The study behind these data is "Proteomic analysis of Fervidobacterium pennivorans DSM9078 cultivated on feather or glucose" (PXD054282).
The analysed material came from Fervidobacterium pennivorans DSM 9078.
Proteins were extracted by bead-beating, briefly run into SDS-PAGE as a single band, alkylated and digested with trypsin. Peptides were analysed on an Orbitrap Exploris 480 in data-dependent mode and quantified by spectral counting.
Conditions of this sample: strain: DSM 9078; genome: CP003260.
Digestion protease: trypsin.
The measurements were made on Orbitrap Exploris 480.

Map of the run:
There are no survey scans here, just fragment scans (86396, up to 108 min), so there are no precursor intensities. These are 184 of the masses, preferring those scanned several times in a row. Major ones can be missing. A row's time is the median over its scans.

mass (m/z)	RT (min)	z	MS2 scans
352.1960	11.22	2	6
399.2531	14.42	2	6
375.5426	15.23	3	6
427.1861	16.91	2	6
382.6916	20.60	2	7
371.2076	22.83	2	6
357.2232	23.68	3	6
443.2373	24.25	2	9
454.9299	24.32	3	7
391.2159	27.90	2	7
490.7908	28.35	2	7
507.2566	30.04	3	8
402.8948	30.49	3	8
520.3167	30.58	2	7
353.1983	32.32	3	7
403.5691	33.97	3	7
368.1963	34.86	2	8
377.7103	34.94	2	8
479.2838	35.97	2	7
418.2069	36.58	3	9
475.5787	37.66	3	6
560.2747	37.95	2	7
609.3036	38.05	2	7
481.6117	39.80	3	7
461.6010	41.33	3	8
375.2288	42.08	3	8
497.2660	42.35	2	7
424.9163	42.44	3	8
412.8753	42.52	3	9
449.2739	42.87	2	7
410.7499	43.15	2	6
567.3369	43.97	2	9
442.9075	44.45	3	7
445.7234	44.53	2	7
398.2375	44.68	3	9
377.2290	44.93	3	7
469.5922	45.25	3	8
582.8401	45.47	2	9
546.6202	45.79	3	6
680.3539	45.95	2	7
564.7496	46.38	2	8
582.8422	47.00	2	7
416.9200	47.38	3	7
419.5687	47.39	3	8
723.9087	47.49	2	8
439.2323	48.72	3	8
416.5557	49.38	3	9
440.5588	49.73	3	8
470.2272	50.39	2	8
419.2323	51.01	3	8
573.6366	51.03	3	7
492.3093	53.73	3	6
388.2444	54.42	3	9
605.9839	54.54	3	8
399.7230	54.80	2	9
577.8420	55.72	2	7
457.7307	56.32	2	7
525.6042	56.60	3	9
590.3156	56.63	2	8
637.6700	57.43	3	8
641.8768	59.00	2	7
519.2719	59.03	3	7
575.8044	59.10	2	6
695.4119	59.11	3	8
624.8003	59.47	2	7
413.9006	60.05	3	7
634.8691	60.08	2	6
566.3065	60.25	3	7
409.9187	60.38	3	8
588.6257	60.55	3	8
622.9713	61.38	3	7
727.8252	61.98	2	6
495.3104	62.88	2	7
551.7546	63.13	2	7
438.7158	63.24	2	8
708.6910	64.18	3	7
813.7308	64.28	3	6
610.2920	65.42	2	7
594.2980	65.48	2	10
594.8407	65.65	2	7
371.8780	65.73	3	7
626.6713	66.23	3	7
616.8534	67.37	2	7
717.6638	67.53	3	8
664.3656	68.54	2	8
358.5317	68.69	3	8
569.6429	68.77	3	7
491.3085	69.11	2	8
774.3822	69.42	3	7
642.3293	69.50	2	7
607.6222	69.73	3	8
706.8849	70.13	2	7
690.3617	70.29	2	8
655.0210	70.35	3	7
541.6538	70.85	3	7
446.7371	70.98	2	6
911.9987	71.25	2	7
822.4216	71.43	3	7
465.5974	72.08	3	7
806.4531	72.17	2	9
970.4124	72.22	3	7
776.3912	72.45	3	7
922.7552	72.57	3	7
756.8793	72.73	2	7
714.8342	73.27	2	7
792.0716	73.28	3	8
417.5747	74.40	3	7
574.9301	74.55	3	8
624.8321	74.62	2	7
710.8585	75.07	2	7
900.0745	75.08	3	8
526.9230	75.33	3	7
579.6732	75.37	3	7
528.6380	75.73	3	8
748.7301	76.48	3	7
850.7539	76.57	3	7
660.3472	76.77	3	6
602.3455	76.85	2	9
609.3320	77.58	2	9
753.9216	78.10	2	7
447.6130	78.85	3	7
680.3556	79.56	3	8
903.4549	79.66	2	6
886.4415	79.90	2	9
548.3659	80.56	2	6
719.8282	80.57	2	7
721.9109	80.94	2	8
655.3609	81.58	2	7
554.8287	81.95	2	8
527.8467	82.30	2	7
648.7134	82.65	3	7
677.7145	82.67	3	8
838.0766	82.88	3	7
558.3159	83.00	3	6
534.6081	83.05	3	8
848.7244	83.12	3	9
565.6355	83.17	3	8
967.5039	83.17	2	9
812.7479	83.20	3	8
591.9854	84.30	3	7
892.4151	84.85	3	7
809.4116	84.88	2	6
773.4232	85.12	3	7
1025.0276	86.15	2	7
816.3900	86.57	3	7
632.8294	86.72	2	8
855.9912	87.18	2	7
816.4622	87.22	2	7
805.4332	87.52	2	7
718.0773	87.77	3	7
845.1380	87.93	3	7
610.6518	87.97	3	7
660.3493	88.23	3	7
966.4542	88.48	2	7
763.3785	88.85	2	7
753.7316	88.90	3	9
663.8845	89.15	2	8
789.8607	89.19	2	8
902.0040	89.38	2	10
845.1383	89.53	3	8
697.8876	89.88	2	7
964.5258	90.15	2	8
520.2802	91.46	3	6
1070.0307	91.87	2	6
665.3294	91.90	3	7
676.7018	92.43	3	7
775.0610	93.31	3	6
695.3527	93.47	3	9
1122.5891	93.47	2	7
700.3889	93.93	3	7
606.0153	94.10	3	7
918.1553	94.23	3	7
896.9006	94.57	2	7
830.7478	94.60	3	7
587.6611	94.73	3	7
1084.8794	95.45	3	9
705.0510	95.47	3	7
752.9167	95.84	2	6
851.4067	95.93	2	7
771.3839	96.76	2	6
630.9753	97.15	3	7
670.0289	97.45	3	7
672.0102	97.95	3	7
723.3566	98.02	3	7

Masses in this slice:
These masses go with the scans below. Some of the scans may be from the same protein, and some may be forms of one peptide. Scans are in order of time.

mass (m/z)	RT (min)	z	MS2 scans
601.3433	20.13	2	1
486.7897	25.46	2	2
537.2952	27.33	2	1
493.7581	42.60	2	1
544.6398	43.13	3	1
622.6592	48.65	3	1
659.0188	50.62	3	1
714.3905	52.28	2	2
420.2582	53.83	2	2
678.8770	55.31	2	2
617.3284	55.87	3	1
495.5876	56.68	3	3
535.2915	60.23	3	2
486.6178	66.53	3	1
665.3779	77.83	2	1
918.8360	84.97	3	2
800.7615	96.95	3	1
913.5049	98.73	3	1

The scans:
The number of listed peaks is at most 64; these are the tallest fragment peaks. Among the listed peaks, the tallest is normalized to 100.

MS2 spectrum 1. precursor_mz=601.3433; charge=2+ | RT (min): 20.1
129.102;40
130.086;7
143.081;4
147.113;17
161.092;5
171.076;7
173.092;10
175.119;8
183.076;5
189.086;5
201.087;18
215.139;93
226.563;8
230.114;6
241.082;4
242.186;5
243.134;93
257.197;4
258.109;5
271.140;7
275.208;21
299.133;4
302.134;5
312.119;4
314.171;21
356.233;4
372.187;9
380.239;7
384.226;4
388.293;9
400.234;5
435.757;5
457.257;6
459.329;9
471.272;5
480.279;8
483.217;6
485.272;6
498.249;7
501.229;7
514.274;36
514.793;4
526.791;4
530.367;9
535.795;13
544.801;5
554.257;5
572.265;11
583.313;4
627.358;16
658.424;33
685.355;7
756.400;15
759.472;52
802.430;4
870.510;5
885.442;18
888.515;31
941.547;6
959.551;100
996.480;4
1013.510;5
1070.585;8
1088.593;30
Candidate: IEAETGAAAIKK
Confidence in the match: 99%
Not ruled out: nothing close
From: DNA-directed RNA polymerase subunit beta' (rpoC, H9UF08)
Matched peaks:
959.551	y10
243.134	b2
215.139	a2
759.472	y8
129.102	y1-H2O
658.424	y7
888.515	y9
1088.593	y11
314.171	b3
275.208	y2
201.087	internal EA
147.113	y1
535.795	y11-H2O^2
173.092	internal EA-CO
530.367	y5
459.329	y4
388.293	y3
1070.585	y11-H2O
480.279	y10^2
380.239	y8^2
130.086	y1-NH3
271.140	internal GAAA
941.547	y10-H2O
230.114	internal TGA
435.757	y9-H2O^2
471.272	y10-H2O^2
544.801	y11^2
183.076	internal EA-H2O
870.510	y9-H2O
302.134	internal AET
242.186	internal IK
257.197	y2-H2O
143.081	internal AA

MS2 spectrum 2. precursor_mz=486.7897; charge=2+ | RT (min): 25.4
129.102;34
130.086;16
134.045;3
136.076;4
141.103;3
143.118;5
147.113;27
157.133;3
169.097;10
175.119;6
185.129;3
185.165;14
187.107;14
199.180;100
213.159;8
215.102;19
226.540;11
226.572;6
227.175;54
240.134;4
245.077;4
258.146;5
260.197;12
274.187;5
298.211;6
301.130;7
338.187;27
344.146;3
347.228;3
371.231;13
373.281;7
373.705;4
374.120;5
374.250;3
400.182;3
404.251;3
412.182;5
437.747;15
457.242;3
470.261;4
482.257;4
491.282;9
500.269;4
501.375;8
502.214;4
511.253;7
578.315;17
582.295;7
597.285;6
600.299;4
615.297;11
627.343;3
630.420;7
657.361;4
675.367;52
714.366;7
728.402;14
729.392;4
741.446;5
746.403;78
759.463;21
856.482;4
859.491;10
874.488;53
Candidate: IIAPSSGTVK
Confidence in the match: 99%
Not ruled out: nothing close
From: DNA-directed RNA polymerase subunit beta' (rpoC, H9UF08)
Matched peaks:
199.180	a2
746.403	y8
227.175	b2
675.367	y7
129.102	y1-H2O
147.113	y1
338.187	y7^2
578.315	y6
130.086	y1-NH3
859.491	y9
169.097	internal AP
491.282	y5
298.211	b3
258.146	internal GTV
240.134	internal GTV-H2O
373.705	y8^2
657.361	y7-H2O
185.129	internal IA
157.133	internal IA-CO
141.103	internal AP-CO
404.251	y4
347.228	y3
Apparently also in the isolation window: VDEEKLLK, 2+, precursor 487.28. Ions: b2 215.102, y2 260.197, b3 344.146, y3 373.281, y4 501.375, y5 630.420, b6 714.366, y6 759.463, y7 874.488

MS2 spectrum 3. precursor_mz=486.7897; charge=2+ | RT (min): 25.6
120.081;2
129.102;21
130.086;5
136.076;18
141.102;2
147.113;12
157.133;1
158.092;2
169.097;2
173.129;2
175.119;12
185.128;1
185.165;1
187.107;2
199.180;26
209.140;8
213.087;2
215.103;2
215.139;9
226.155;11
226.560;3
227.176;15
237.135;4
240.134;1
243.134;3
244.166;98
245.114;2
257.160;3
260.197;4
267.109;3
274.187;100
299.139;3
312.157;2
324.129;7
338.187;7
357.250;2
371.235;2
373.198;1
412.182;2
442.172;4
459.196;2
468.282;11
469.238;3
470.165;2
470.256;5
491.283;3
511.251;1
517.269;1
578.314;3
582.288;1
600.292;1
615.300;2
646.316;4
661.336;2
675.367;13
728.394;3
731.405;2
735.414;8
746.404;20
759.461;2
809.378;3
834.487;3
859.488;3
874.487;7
The same precursor as scan 2 and at about the same time. Recurring here: that scan's b2, y1, y5, y6, y7, y7^2, y8 and y9.
Candidate: IIAPSSGTVK
Confidence in the match: 99%
Not ruled out: nothing close
From: DNA-directed RNA polymerase subunit beta' (rpoC, H9UF08)
Matched peaks:
199.180	a2
129.102	y1-H2O
746.404	y8
227.176	b2
675.367	y7
147.113	y1
338.187	y7^2
130.086	y1-NH3
578.314	y6
728.394	y8-H2O
491.283	y5
859.488	y9

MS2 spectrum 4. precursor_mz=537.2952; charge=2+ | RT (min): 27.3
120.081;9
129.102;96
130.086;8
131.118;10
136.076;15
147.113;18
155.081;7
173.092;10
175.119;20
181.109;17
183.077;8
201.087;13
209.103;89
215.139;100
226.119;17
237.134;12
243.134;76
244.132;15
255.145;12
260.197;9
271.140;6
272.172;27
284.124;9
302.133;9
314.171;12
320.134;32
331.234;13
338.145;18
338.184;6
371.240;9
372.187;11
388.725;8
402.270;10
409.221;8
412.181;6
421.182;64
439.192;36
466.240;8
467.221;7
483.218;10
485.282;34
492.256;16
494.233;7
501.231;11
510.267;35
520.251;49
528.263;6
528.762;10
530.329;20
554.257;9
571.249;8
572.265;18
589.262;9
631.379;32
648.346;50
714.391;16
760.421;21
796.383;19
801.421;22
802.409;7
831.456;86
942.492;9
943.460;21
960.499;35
Compared with scan 1, this peptide measures about 128.10 Da lighter. Recurring here: that scan's b2, b3 and y1. Shifted by that mass: that scan's y3 to 260.197 (y2 here), y4 to 331.234 (y3 here), y5 to 402.270 (y4 here), y7 to 530.329 (y6 here), y8 to 631.379 (y7 here).
Candidate: IEAETGAAAIK
Confidence in the match: 99%
Not ruled out: nothing close
From: DNA-directed RNA polymerase subunit beta' (rpoC, H9UF08)
Matched peaks:
215.139	a2
129.102	y1-H2O
831.456	y9
243.134	b2
960.499	y10
631.379	y7
760.421	y8
530.329	y6
796.383	b9-H2O
147.113	y1
331.234	y3
314.171	b3
402.270	y4
260.197	y2
302.133	internal AET
284.124	internal AET-H2O
942.492	y10-H2O
130.086	y1-NH3
271.140	internal GAAA

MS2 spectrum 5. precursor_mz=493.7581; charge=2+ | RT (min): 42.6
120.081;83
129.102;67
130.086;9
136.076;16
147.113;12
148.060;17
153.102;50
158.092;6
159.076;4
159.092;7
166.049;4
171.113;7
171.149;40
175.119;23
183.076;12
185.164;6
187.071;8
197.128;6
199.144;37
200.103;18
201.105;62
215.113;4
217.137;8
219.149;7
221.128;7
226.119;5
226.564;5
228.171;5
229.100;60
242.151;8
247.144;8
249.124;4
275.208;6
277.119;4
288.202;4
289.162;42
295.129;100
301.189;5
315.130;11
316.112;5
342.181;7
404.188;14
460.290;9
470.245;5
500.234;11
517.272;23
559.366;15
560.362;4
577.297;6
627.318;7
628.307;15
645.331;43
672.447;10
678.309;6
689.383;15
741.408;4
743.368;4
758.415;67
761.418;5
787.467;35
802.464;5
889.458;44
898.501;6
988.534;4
Candidate: PMIQIDGGR
Confidence in the match: 99%
Not ruled out: nothing close
From: DNA-directed RNA polymerase subunit beta' (rpoC, H9UF08)
Matched peaks:
758.415	y7
201.105	a2
229.100	b2
889.458	y8
645.331	y6
289.162	y3
175.119	y1
517.272	y5
628.307	y6-NH3
404.188	y4
342.181	b3
627.318	y6-H2O
158.092	y1-NH3
470.245	b4
215.113	y2-NH3

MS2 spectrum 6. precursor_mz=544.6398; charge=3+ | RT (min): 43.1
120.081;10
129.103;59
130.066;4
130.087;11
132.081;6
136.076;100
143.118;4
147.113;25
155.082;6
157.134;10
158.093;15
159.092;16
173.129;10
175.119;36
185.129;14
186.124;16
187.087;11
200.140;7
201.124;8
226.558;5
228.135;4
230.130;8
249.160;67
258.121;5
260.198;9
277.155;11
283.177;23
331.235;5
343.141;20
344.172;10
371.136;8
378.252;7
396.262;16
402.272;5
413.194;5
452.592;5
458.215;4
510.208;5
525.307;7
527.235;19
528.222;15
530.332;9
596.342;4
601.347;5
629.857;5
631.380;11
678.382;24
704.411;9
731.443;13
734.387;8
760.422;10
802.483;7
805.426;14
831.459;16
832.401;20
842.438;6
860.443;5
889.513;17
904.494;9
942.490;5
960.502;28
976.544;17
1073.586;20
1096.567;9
Against scan 4, this peptide measures about 558.32 Da heavier. The peaks in common include scan 4's y2, y3, y4, y6, y7, y8, y9 and y10.
Candidate: IYPGKIEAETGAAAIK
Confidence in the match: 99%
Not ruled out: nothing close
From: DNA-directed RNA polymerase subunit beta' (rpoC, H9UF08)
Matched peaks:
136.076	imm(Y)
249.160	a2
129.103	y1-H2O
960.502	y10
147.113	y1
678.382	y14^2
283.177	internal PGK
1073.586	y11
186.124	internal GK
831.459	y9
396.262	internal PGKI
185.129	internal AI
631.380	y7
277.155	b2
130.087	y1-NH3
760.422	y8
157.134	internal AI-CO
260.198	y2
530.332	y6
525.307	internal PGKIE
155.082	internal PG
629.857	y13^2
331.235	y3
601.347	y12^2
942.490	y10-H2O
402.272	y4
452.592	y14^3
596.342	internal PGKIEA

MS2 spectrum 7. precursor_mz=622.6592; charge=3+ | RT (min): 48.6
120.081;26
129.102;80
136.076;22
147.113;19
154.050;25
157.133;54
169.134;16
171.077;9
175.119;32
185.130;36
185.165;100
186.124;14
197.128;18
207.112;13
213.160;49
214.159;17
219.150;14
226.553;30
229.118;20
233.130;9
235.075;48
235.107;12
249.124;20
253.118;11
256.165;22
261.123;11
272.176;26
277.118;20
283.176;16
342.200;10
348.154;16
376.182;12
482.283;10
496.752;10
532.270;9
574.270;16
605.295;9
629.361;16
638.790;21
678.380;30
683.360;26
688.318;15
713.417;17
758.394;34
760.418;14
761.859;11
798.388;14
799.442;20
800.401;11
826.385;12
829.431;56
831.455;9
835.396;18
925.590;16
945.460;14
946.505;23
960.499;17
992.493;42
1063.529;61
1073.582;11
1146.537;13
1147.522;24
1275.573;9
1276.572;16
Compared with scan 6, the neutral mass is about 234.06 Da heavier. Recurring here: scan 6's y1, y8, y9, y10, y11 and y14^2.
Candidate: SM[+15.9949]IYPGKIEAETGAAAIK
Confidence in the match: 90%
Not ruled out: nothing close
From: DNA-directed RNA polymerase subunit beta' (rpoC, H9UF08)
Matched peaks:
129.102	y1-H2O
235.075	b2
678.380	y14^2
136.076	imm(Y)
147.113	y1
960.499	y10
760.418	y8
1073.582	y11
831.455	y9
171.077	b2-CH4SO

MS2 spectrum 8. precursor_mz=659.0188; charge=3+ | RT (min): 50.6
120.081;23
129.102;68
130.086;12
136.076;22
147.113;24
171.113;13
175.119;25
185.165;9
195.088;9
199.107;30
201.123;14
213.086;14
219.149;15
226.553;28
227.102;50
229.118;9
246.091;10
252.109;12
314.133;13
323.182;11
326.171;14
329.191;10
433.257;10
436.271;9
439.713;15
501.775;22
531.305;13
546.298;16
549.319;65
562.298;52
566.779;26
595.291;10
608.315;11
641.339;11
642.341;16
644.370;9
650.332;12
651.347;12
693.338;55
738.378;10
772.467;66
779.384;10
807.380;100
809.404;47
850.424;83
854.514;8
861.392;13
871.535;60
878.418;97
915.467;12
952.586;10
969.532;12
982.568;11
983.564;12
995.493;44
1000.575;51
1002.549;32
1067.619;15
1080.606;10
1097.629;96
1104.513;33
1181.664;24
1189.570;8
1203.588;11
Candidate: RLYEMNAPEVIIRNEK
Confidence in the match: 99%
Not ruled out: nothing close
From: DNA-directed RNA polymerase subunit beta' (rpoC, H9UF08)
Matched peaks:
807.380	b6
878.418	b7
1097.629	y9
850.424	a7
129.102	y1-H2O
772.467	y6
549.319	y9^2
871.535	y7
693.338	b5
562.298	b4
1000.575	y8
227.102	internal PE
1104.513	b9
199.107	internal PE-CO
147.113	y1
136.076	imm(Y)
546.298	y4
439.713	b7^2
326.171	internal PEV
201.123	internal EV-CO
861.392	b7-NH3
130.086	y1-NH3
983.564	y8-H2O iso1
1203.588	b10
982.568	y8-H2O
1080.606	y9-NH3
779.384	a6
246.091	internal MN
433.257	b3
436.271	y7^2
229.118	internal EV
854.514	y7-NH3

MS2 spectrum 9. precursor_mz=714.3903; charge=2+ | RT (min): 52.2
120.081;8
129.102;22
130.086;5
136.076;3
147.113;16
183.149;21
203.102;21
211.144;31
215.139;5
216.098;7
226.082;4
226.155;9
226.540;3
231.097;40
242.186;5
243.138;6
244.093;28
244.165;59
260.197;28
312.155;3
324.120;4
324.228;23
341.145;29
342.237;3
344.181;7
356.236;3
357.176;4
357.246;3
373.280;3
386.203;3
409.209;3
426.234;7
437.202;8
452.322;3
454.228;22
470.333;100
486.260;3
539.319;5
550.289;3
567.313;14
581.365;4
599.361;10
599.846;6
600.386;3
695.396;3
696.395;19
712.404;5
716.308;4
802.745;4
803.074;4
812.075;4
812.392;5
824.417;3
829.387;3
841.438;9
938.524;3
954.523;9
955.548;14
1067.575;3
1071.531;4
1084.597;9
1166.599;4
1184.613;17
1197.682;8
Candidate: TELENELNKIPK
Confidence in the match: 99%
Not ruled out: nothing close
From: DNA-directed RNA polymerase subunit beta' (rpoC, H9UF08)
Matched peaks:
244.165	y2
231.097	b2
129.102	y1-H2O
203.102	a2
1184.613	b10
147.113	y1
955.548	y8
226.155	y2-H2O
1084.597	y9
1197.682	y10
344.181	b3
130.086	y1-NH3
357.176	internal LEN
716.308	b6
1166.599	b10-H2O
1071.531	b9
357.246	y3
938.524	y8-NH3
1067.575	y9-NH3
829.387	b7

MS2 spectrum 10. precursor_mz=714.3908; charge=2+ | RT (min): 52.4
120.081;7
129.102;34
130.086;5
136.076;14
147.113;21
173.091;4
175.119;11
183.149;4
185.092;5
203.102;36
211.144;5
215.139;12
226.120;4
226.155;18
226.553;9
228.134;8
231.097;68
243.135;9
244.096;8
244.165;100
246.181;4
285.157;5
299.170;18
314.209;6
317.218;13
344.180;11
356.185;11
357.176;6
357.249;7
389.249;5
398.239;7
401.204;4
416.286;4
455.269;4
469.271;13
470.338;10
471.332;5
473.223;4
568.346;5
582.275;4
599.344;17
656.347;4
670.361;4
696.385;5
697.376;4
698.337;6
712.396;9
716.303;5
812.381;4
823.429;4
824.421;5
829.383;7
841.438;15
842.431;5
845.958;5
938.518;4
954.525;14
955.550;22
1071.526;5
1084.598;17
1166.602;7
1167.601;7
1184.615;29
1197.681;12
The same precursor as scan 9 and at about the same time. Shared peaks include that scan's b9, b10, y1, y2, y3, y8, y9 and y10.
Candidate: TELENELNKIPK
Confidence in the match: 99%
Not ruled out: nothing close
From: DNA-directed RNA polymerase subunit beta' (rpoC, H9UF08)
Matched peaks:
244.165	y2
231.097	b2
203.102	a2
129.102	y1-H2O
1184.615	b10
955.550	y8
147.113	y1
226.155	y2-H2O
599.344	y10^2
1084.598	y9
469.271	y8-H2O^2
215.139	internal EL-CO
1197.681	y10
344.180	b3
243.135	internal EL
228.134	internal LN
1167.601	b10-NH3
357.249	y3
1166.602	b10-H2O
829.383	b7
357.176	internal LEN
1071.526	b9
716.303	b6
130.086	y1-NH3
211.144	internal IP
183.149	internal IP-CO
473.223	b4
938.518	y8-NH3

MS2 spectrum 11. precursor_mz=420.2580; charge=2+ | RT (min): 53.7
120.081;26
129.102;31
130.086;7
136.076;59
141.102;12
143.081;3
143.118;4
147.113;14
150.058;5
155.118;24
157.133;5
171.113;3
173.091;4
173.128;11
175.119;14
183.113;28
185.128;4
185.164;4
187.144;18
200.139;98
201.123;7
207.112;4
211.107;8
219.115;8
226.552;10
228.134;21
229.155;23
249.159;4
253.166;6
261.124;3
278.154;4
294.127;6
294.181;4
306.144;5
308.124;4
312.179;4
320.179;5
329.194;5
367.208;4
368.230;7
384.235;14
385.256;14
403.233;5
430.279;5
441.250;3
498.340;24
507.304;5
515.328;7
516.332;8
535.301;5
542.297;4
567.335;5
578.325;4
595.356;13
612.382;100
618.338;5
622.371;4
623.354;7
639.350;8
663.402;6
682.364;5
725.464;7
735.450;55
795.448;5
Candidate: NLNLRPL
Confidence in the match: 99%
Not ruled out: nothing close
From: DNA-directed RNA polymerase subunit beta' (rpoC, H9UF08)
Matched peaks:
612.382	y5
200.139	a2
498.340	y4
229.155	y2
228.134	b2
385.256	y3
384.235	internal NLR
595.356	y5-NH3
211.107	b2-NH3
368.230	y3-NH3
725.464	y6

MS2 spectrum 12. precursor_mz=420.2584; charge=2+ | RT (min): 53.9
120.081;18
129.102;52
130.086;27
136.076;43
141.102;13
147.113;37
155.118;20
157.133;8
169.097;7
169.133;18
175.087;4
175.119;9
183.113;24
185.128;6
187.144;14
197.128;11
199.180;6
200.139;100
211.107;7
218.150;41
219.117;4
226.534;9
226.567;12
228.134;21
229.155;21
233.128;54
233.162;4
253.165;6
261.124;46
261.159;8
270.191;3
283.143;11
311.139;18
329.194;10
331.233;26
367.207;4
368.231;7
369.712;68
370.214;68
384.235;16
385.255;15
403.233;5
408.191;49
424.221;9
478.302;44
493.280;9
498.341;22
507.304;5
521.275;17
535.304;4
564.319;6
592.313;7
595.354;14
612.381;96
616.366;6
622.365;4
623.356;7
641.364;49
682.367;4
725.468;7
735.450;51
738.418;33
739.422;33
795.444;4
The same precursor as scan 11 and at about the same time. Shared peaks include that scan's b2, y2, y3, y4, y5 and y6.
Candidate: NLNLRPL
Confidence in the match: 98%
Not ruled out: nothing close
From: DNA-directed RNA polymerase subunit beta' (rpoC, H9UF08)
Matched peaks:
200.139	a2
612.381	y5
498.341	y4
228.134	b2
229.155	y2
384.235	internal NLR
385.255	y3
595.354	y5-NH3
211.107	b2-NH3
368.231	y3-NH3
725.468	y6

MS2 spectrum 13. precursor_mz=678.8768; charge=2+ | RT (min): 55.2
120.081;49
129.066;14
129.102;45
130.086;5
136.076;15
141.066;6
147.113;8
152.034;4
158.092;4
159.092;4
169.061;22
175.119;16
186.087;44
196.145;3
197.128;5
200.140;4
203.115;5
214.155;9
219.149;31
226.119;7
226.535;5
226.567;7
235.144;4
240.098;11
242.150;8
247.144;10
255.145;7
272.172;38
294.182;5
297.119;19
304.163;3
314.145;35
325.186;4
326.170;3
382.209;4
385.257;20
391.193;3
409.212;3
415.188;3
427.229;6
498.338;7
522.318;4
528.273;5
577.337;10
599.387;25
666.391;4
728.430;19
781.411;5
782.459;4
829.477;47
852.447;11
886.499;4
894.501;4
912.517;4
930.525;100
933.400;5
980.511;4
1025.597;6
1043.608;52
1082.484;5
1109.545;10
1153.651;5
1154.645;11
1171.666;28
Candidate: GQQLTTETILPR
Confidence in the match: 99%
Not ruled out: nothing close
From: DNA-directed RNA polymerase subunit beta' (rpoC, H9UF08)
Matched peaks:
930.525	y8
1043.608	y9
829.477	y7
186.087	b2
272.172	y2
314.145	b3
1171.666	y10
599.387	y5
169.061	b2-NH3
385.257	y3
728.430	y6
297.119	b3-NH3
175.119	y1
1154.645	y10-NH3
577.337	y10-H2O^2
214.155	internal QL-CO
242.150	internal QL
255.145	y2-NH3
498.338	y4
427.229	b4
1025.597	y9-H2O
1153.651	y10-H2O
528.273	b5
912.517	y8-H2O
158.092	a2

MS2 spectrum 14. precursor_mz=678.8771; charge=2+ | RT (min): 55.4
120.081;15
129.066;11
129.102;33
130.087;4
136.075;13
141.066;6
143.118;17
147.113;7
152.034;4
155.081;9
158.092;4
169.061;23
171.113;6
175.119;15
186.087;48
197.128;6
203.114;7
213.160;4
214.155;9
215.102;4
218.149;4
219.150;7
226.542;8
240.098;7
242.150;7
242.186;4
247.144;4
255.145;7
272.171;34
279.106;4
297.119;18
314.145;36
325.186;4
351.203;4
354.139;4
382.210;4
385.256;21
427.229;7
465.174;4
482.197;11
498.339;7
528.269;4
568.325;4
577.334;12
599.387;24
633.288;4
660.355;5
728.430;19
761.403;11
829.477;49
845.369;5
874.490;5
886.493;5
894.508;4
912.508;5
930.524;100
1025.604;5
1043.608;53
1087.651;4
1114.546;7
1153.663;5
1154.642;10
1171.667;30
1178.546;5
Same precursor as scan 13 and at about the same time. The peaks in common include that scan's y3, y4, y5, y6, y7, y8, y9 and y10.
Candidate: GQQLTTETILPR
Confidence in the match: 99%
Not ruled out: nothing close
From: DNA-directed RNA polymerase subunit beta' (rpoC, H9UF08)
Matched peaks:
930.524	y8
1043.608	y9
829.477	y7
186.087	b2
314.145	b3
272.171	y2
1171.667	y10
599.387	y5
169.061	b2-NH3
385.256	y3
728.430	y6
297.119	b3-NH3
175.119	y1
577.334	y10-H2O^2
1154.642	y10-NH3
214.155	internal QL-CO
242.150	internal QL
498.339	y4
427.229	b4
255.145	y2-NH3
1025.604	y9-H2O
1153.663	y10-H2O
912.508	y8-H2O
158.092	a2

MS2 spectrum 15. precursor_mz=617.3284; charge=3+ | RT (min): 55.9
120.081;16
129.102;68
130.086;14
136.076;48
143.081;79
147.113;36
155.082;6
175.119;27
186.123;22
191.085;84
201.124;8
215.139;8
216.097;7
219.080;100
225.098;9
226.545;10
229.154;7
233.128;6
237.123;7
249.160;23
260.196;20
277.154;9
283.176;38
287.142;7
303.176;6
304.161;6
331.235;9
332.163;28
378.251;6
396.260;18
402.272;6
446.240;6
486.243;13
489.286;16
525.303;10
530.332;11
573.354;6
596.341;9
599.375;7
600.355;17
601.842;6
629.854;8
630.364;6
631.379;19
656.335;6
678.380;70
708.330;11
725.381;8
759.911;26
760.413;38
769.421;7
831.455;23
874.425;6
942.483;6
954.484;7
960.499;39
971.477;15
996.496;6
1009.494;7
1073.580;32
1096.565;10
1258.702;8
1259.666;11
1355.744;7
Compared with scan 7, this peptide measures about 15.99 Da lighter. Recurring here: that scan's y1, y8, y9, y10, y11 and y14^2. Shifted by that mass: that scan's b2 to 219.080.
Candidate: SMIYPGKIEAETGAAAIK
Confidence in the match: 99%
Not ruled out: nothing close
From: DNA-directed RNA polymerase subunit beta' (rpoC, H9UF08)
Matched peaks:
219.080	b2
191.085	a2
143.081	internal AA
678.380	y14^2
129.102	y1-H2O
136.076	imm(Y)
960.499	y10
283.176	internal PGK
760.413	y8
147.113	y1
1073.580	y11
332.163	b3
759.911	y15^2
831.455	y9
249.160	internal IY-CO
186.123	internal GK
260.196	y2
631.379	y7
396.260	internal PGKI
130.086	y1-NH3
530.332	y6
525.303	internal PGKIE
277.154	internal IY
596.341	internal PGKIEA
331.235	y3
629.854	y13^2
1258.702	y13
1355.744	y14
402.272	y4
155.082	internal PG
446.240	internal YPGK
942.483	y10-H2O

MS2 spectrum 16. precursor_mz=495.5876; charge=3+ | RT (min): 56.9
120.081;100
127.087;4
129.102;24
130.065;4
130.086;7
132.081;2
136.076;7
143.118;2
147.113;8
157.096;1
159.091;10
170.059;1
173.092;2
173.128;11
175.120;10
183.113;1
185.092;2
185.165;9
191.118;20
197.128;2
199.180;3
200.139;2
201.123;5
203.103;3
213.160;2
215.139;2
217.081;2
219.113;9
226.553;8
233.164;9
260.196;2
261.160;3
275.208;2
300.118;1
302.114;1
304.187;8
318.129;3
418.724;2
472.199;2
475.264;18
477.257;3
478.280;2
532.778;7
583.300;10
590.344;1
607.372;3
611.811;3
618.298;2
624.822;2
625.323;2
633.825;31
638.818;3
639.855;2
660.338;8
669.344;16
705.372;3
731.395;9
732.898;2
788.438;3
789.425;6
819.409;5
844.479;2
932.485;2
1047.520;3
Candidate: FATTDLNDLYRR
Confidence in the match: 99%
Not ruled out: nothing close
From: DNA-directed RNA polymerase subunit beta' (rpoC, H9UF08)
Matched peaks:
120.081	imm(F)
633.825	y10^2
191.118	a2
475.264	y7^2
669.344	y11^2
175.120	y1
583.300	y9^2
219.113	b2
660.338	y11-H2O^2
304.187	y4^2
136.076	imm(Y)
532.778	y8^2
819.409	y6-NH3
1047.520	y8-NH3
607.372	y4
477.257	y3-NH3
318.129	internal TTD
203.103	internal TT
705.372	y5-NH3
625.323	y10-H2O^2 iso1
185.092	internal TT-H2O
624.822	y10-H2O^2
418.724	y6^2
217.081	internal TD
173.092	internal AT
590.344	y4-NH3
300.118	internal TTD-H2O

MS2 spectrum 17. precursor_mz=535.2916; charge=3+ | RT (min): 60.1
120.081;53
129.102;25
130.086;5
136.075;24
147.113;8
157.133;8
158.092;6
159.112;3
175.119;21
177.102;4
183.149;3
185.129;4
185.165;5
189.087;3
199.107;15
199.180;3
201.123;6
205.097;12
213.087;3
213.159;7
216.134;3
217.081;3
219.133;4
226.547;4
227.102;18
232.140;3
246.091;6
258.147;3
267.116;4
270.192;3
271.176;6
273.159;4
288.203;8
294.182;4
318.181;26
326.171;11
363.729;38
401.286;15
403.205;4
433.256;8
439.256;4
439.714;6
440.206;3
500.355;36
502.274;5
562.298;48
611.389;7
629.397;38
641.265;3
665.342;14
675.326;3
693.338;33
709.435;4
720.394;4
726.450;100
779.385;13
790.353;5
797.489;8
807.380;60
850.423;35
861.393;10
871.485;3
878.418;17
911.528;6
Relative to scan 8, this peptide measures about 371.18 Da lighter. The peaks in common include scan 8's b3, b4, b5, b6, b7 and b7^2. Moved by the same mass: scan 8's y4 to 175.119 (y1 here), y6 to 401.286 (y3 here), y7 to 500.355 (y4 here), y8 to 629.397 (y5 here), y9 to 726.450 (y6 here).
Candidate: RLYEMNAPEVIIR
Confidence in the match: 99%
Not ruled out: nothing close
From: DNA-directed RNA polymerase subunit beta' (rpoC, H9UF08)
Matched peaks:
726.450	y6
807.380	b6
562.298	b4
629.397	y5
363.729	y6^2
500.355	y4
850.423	a7
693.338	b5
136.075	imm(Y)
175.119	y1
227.102	internal PE
878.418	b7
401.286	y3
199.107	internal PE-CO
665.342	a5
779.385	a6
326.171	internal PEV
861.393	b7-NH3
433.256	b3
288.203	y2
797.489	y7
611.389	y5-H2O
213.159	internal VI
246.091	internal MN
439.714	b7^2
911.528	y8
271.176	y2-NH3
158.092	y1-NH3
790.353	b6-NH3
185.165	internal VI-CO
439.256	internal PEVI
270.192	b2
675.326	b5-H2O

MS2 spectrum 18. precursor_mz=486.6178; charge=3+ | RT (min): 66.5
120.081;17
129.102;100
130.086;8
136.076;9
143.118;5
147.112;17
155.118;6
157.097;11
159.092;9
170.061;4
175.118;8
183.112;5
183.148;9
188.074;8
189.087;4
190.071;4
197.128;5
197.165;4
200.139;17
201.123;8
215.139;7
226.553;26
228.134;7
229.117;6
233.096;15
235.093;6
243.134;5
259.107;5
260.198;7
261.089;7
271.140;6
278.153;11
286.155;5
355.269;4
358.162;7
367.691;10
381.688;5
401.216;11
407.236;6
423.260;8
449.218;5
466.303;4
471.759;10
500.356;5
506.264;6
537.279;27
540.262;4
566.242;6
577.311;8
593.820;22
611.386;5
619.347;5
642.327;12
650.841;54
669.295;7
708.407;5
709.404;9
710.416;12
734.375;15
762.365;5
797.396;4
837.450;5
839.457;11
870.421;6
Candidate: KLLQQLDLEVMK
Confidence in the match: 90%
Not ruled out: nothing close
From: DNA-directed RNA polymerase subunit beta' (rpoC, H9UF08)
Matched peaks:
129.102	y1-H2O
147.112	y1
734.375	y6
278.153	y2
367.691	y6^2
130.086	y1-NH3
506.264	y4
619.347	y5
611.386	b5
355.269	b3
466.303	b4-NH3

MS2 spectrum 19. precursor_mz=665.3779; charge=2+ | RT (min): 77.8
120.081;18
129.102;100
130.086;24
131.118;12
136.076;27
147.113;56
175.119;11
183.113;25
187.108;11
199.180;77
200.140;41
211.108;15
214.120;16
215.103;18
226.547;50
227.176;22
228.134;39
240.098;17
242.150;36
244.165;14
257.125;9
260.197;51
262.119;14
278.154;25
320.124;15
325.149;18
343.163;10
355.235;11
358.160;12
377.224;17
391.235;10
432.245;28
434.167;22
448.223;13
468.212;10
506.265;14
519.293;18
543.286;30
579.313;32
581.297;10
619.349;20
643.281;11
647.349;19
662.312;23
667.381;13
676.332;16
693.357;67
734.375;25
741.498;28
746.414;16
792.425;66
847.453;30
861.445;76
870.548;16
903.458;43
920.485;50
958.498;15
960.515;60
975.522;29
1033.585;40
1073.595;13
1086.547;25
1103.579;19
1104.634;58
Compared with scan 18, the neutral mass is about 128.09 Da lighter. The peaks in common include scan 18's y1, y2, y4, y5 and y6. Shifted by that mass: that scan's b3 to 227.176 (b2 here).
Candidate: LLQQLDLEVMK
Confidence in the match: 99%
Not ruled out: nothing close
From: DNA-directed RNA polymerase subunit beta' (rpoC, H9UF08)
Matched peaks:
129.102	y1-H2O
199.180	a2
147.113	y1
847.453	y7
543.286	y9-H2O^2
975.522	y8
734.375	y6
1086.547	y9-NH3
278.154	y2
130.086	y1-NH3
227.176	b2
619.349	y5
1103.579	y9
377.224	y3
958.498	y8-NH3
506.265	y4
358.160	internal DLE
355.235	b3
Apparently also in the isolation window: AKYGVQVDVIQVNFGDIK, 3+, precursor 665.03. Ions: b2 200.140, y2 260.197, y4 432.245, b5 519.293, y5 579.313, b6 647.349, y6 693.357, y7 792.425, b8 861.445, y8 920.485, b9 960.515, b10 1073.595

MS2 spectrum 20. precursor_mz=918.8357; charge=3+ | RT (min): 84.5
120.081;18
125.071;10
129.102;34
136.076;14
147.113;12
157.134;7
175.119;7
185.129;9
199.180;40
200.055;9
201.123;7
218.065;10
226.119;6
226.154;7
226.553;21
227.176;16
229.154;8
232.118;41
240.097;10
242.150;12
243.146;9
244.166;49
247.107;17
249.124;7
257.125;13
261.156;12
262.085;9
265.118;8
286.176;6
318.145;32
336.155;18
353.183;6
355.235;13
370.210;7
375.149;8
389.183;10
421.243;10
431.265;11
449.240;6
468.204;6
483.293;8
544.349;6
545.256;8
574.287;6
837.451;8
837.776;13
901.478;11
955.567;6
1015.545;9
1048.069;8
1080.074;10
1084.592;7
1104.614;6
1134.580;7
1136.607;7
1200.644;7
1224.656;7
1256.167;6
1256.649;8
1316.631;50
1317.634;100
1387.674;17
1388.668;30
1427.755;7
Relative to scan 10, this peptide measures about 1326.72 Da heavier. The peaks in common include scan 10's y1, y2, y8 and y9.
Candidate: LLQQLDLEVM[+15.9949]KTELENELNKIPK
Confidence in the match: 90%
Not ruled out: nothing close
From: DNA-directed RNA polymerase subunit beta' (rpoC, H9UF08)
Matched peaks:
244.166	y2
199.180	a2
129.102	y1-H2O
227.176	b2
355.235	b3
147.113	y1
901.478	y15^2
1080.074	y18^2
483.293	b4
1048.069	y18-CH4SO^2
1136.607	y19^2
1200.644	y20^2
370.210	internal LQQ
1427.755	y12
226.154	y2-H2O
1084.592	y9
955.567	y8
1256.167	b21^2
1104.614	y19-CH4SO^2

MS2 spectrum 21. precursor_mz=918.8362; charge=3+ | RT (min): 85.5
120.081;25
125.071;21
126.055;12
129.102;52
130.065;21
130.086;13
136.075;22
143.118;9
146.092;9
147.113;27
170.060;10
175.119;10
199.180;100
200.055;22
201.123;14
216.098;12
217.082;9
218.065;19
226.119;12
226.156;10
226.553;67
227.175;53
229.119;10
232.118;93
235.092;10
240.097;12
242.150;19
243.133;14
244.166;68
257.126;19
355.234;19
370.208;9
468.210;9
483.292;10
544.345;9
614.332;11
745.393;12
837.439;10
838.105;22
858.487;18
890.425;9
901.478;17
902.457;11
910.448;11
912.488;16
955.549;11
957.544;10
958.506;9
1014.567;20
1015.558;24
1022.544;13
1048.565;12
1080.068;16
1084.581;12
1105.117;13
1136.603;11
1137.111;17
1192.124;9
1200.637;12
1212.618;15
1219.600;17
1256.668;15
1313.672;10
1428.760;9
The same precursor as scan 20. Shared peaks include scan 20's y1, y2, y8, y9, y15^2, y18^2, y19^2 and y20^2.
Candidate: LLQQLDLEVM[+15.9949]KTELENELNKIPK
Confidence in the match: 99%
Not ruled out: nothing close
From: DNA-directed RNA polymerase subunit beta' (rpoC, H9UF08)
Matched peaks:
199.180	a2
244.166	y2
227.175	b2
129.102	y1-H2O
147.113	y1
355.234	b3
901.478	y15^2
1137.111	y19^2 iso1
1080.068	y18^2
1022.544	y17^2
130.086	y1-NH3
1200.637	y20^2
1084.581	y9
1136.603	y19^2
955.549	y8
226.156	y2-H2O
483.292	b4
1428.760	b12
370.208	internal LQQ
1192.124	y20-NH3^2

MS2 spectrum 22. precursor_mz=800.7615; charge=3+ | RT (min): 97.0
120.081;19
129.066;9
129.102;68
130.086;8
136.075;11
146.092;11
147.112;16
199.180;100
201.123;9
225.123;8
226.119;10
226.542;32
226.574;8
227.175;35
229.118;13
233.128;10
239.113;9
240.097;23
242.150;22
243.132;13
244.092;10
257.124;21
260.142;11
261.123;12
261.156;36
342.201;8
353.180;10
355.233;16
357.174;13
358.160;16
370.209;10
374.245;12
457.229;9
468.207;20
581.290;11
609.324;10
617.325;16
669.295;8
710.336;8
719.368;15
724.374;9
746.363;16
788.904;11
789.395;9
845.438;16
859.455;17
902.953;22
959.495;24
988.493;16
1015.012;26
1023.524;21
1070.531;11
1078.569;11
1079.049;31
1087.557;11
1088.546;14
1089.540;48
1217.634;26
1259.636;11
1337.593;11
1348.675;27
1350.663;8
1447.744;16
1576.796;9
Compared with scan 19, this peptide measures about 1070.52 Da heavier. The peaks in common include that scan's b2, b3 and y1. Moved by the same mass: scan 19's y2 to 1348.675 (y11 here), y3 to 1447.744 (y12 here), y4 to 1576.796 (y13 here).
Candidate: LLQQLDLEVMKTELENELNK
Confidence in the match: 99%
Not ruled out: nothing close
From: DNA-directed RNA polymerase subunit beta' (rpoC, H9UF08)
Matched peaks:
199.180	a2
129.102	y1-H2O
1089.540	y9
261.156	y2
227.175	b2
1079.049	y18-NH3^2
1348.675	y11
1217.634	y10
1015.012	y17-NH3^2
959.495	y16^2
902.953	y15^2
242.150	internal LQ
1023.524	y17^2
257.124	internal QQ
859.455	y7
358.160	internal DLE
355.233	b3
988.493	y8
1447.744	y12
147.112	y1
617.325	y5
746.363	y6
845.438	y14^2
243.132	internal LE
357.174	internal QLD
229.118	internal LD
1087.557	y18^2
260.142	internal MK
788.904	y13^2
370.209	internal LQQ
609.324	y10^2
244.092	internal EN
457.229	internal DLEV
724.374	y12^2
201.123	internal LD-CO
1576.796	y13
225.123	internal LE-H2O
342.201	internal LDL
130.086	y1-NH3

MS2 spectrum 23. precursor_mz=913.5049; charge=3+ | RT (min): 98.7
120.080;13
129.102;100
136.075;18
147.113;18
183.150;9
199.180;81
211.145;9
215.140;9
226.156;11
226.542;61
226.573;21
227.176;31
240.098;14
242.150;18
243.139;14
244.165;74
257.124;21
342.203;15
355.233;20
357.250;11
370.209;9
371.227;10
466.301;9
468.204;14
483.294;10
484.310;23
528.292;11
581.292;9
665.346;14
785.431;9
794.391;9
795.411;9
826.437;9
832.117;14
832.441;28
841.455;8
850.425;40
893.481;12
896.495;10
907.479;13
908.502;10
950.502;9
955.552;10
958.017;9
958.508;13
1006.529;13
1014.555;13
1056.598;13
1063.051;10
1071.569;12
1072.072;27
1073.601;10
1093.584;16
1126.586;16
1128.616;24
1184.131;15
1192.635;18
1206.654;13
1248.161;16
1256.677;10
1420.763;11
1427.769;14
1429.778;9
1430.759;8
Against scan 20, this peptide measures about 15.99 Da lighter. Shared peaks include that scan's b2, b3, b4, y1, y2, y8 and y12. Shifted by that mass, divided by the ion's charge: scan 20's b21^2 to 1248.161, y15^2 to 893.481, y18^2 to 1072.072, y19^2 to 1128.616, y20^2 to 1192.635.
Candidate: LLQQLDLEVMKTELENELNKIPK
Confidence in the match: 99%
Not ruled out: nothing close
From: DNA-directed RNA polymerase subunit beta' (rpoC, H9UF08)
Matched peaks:
129.102	y1-H2O
199.180	a2
244.165	y2
227.176	b2
1072.072	y18^2
1128.616	y19^2
355.233	b3
1192.635	y20^2
147.113	y1
1248.161	b21^2
1184.131	y20-NH3^2
342.203	internal LDL
1427.769	y12
1014.555	y17^2
893.481	y15^2
226.156	y2-H2O
357.250	y3
955.552	y8
1063.051	y18-H2O^2
483.294	b4
1256.677	y21^2
370.209	internal LQQ
958.017	y16^2

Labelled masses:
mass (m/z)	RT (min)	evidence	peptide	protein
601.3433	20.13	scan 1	IEAETGAAAIKK	rpoC
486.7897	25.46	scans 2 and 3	IIAPSSGTVK	rpoC
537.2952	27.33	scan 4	IEAETGAAAIK	rpoC
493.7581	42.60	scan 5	PMIQIDGGR	rpoC
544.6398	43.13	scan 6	IYPGKIEAETGAAAIK	rpoC
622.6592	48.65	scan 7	SM[+15.9949]IYPGKIEAETGAAAIK	rpoC
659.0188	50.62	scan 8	RLYEMNAPEVIIRNEK	rpoC
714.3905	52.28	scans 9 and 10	TELENELNKIPK	rpoC
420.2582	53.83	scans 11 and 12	NLNLRPL	rpoC
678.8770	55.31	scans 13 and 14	GQQLTTETILPR	rpoC
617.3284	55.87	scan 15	SMIYPGKIEAETGAAAIK	rpoC
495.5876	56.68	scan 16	FATTDLNDLYRR	rpoC
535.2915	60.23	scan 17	RLYEMNAPEVIIR	rpoC
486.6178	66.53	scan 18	KLLQQLDLEVMK	rpoC
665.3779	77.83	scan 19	LLQQLDLEVMK	rpoC
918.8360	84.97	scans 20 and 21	LLQQLDLEVM[+15.9949]KTELENELNKIPK	rpoC
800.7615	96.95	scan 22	LLQQLDLEVMKTELENELNK	rpoC
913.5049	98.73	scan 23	LLQQLDLEVMKTELENELNKIPK	rpoC

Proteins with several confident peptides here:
- Scans 1, 2, 3, 4, 5, 6, 7, 8, 9, 10, 11, 12, 13, 14, 15, 16, 17, 18, 19, 20, 21, 22 and 23: 16 peptides of DNA-directed RNA polymerase subunit beta' (rpoC, H9UF08). These scans cover residues 304-325, 329-335, 451-492, 534-554 and 564-579 of its 1650 residues.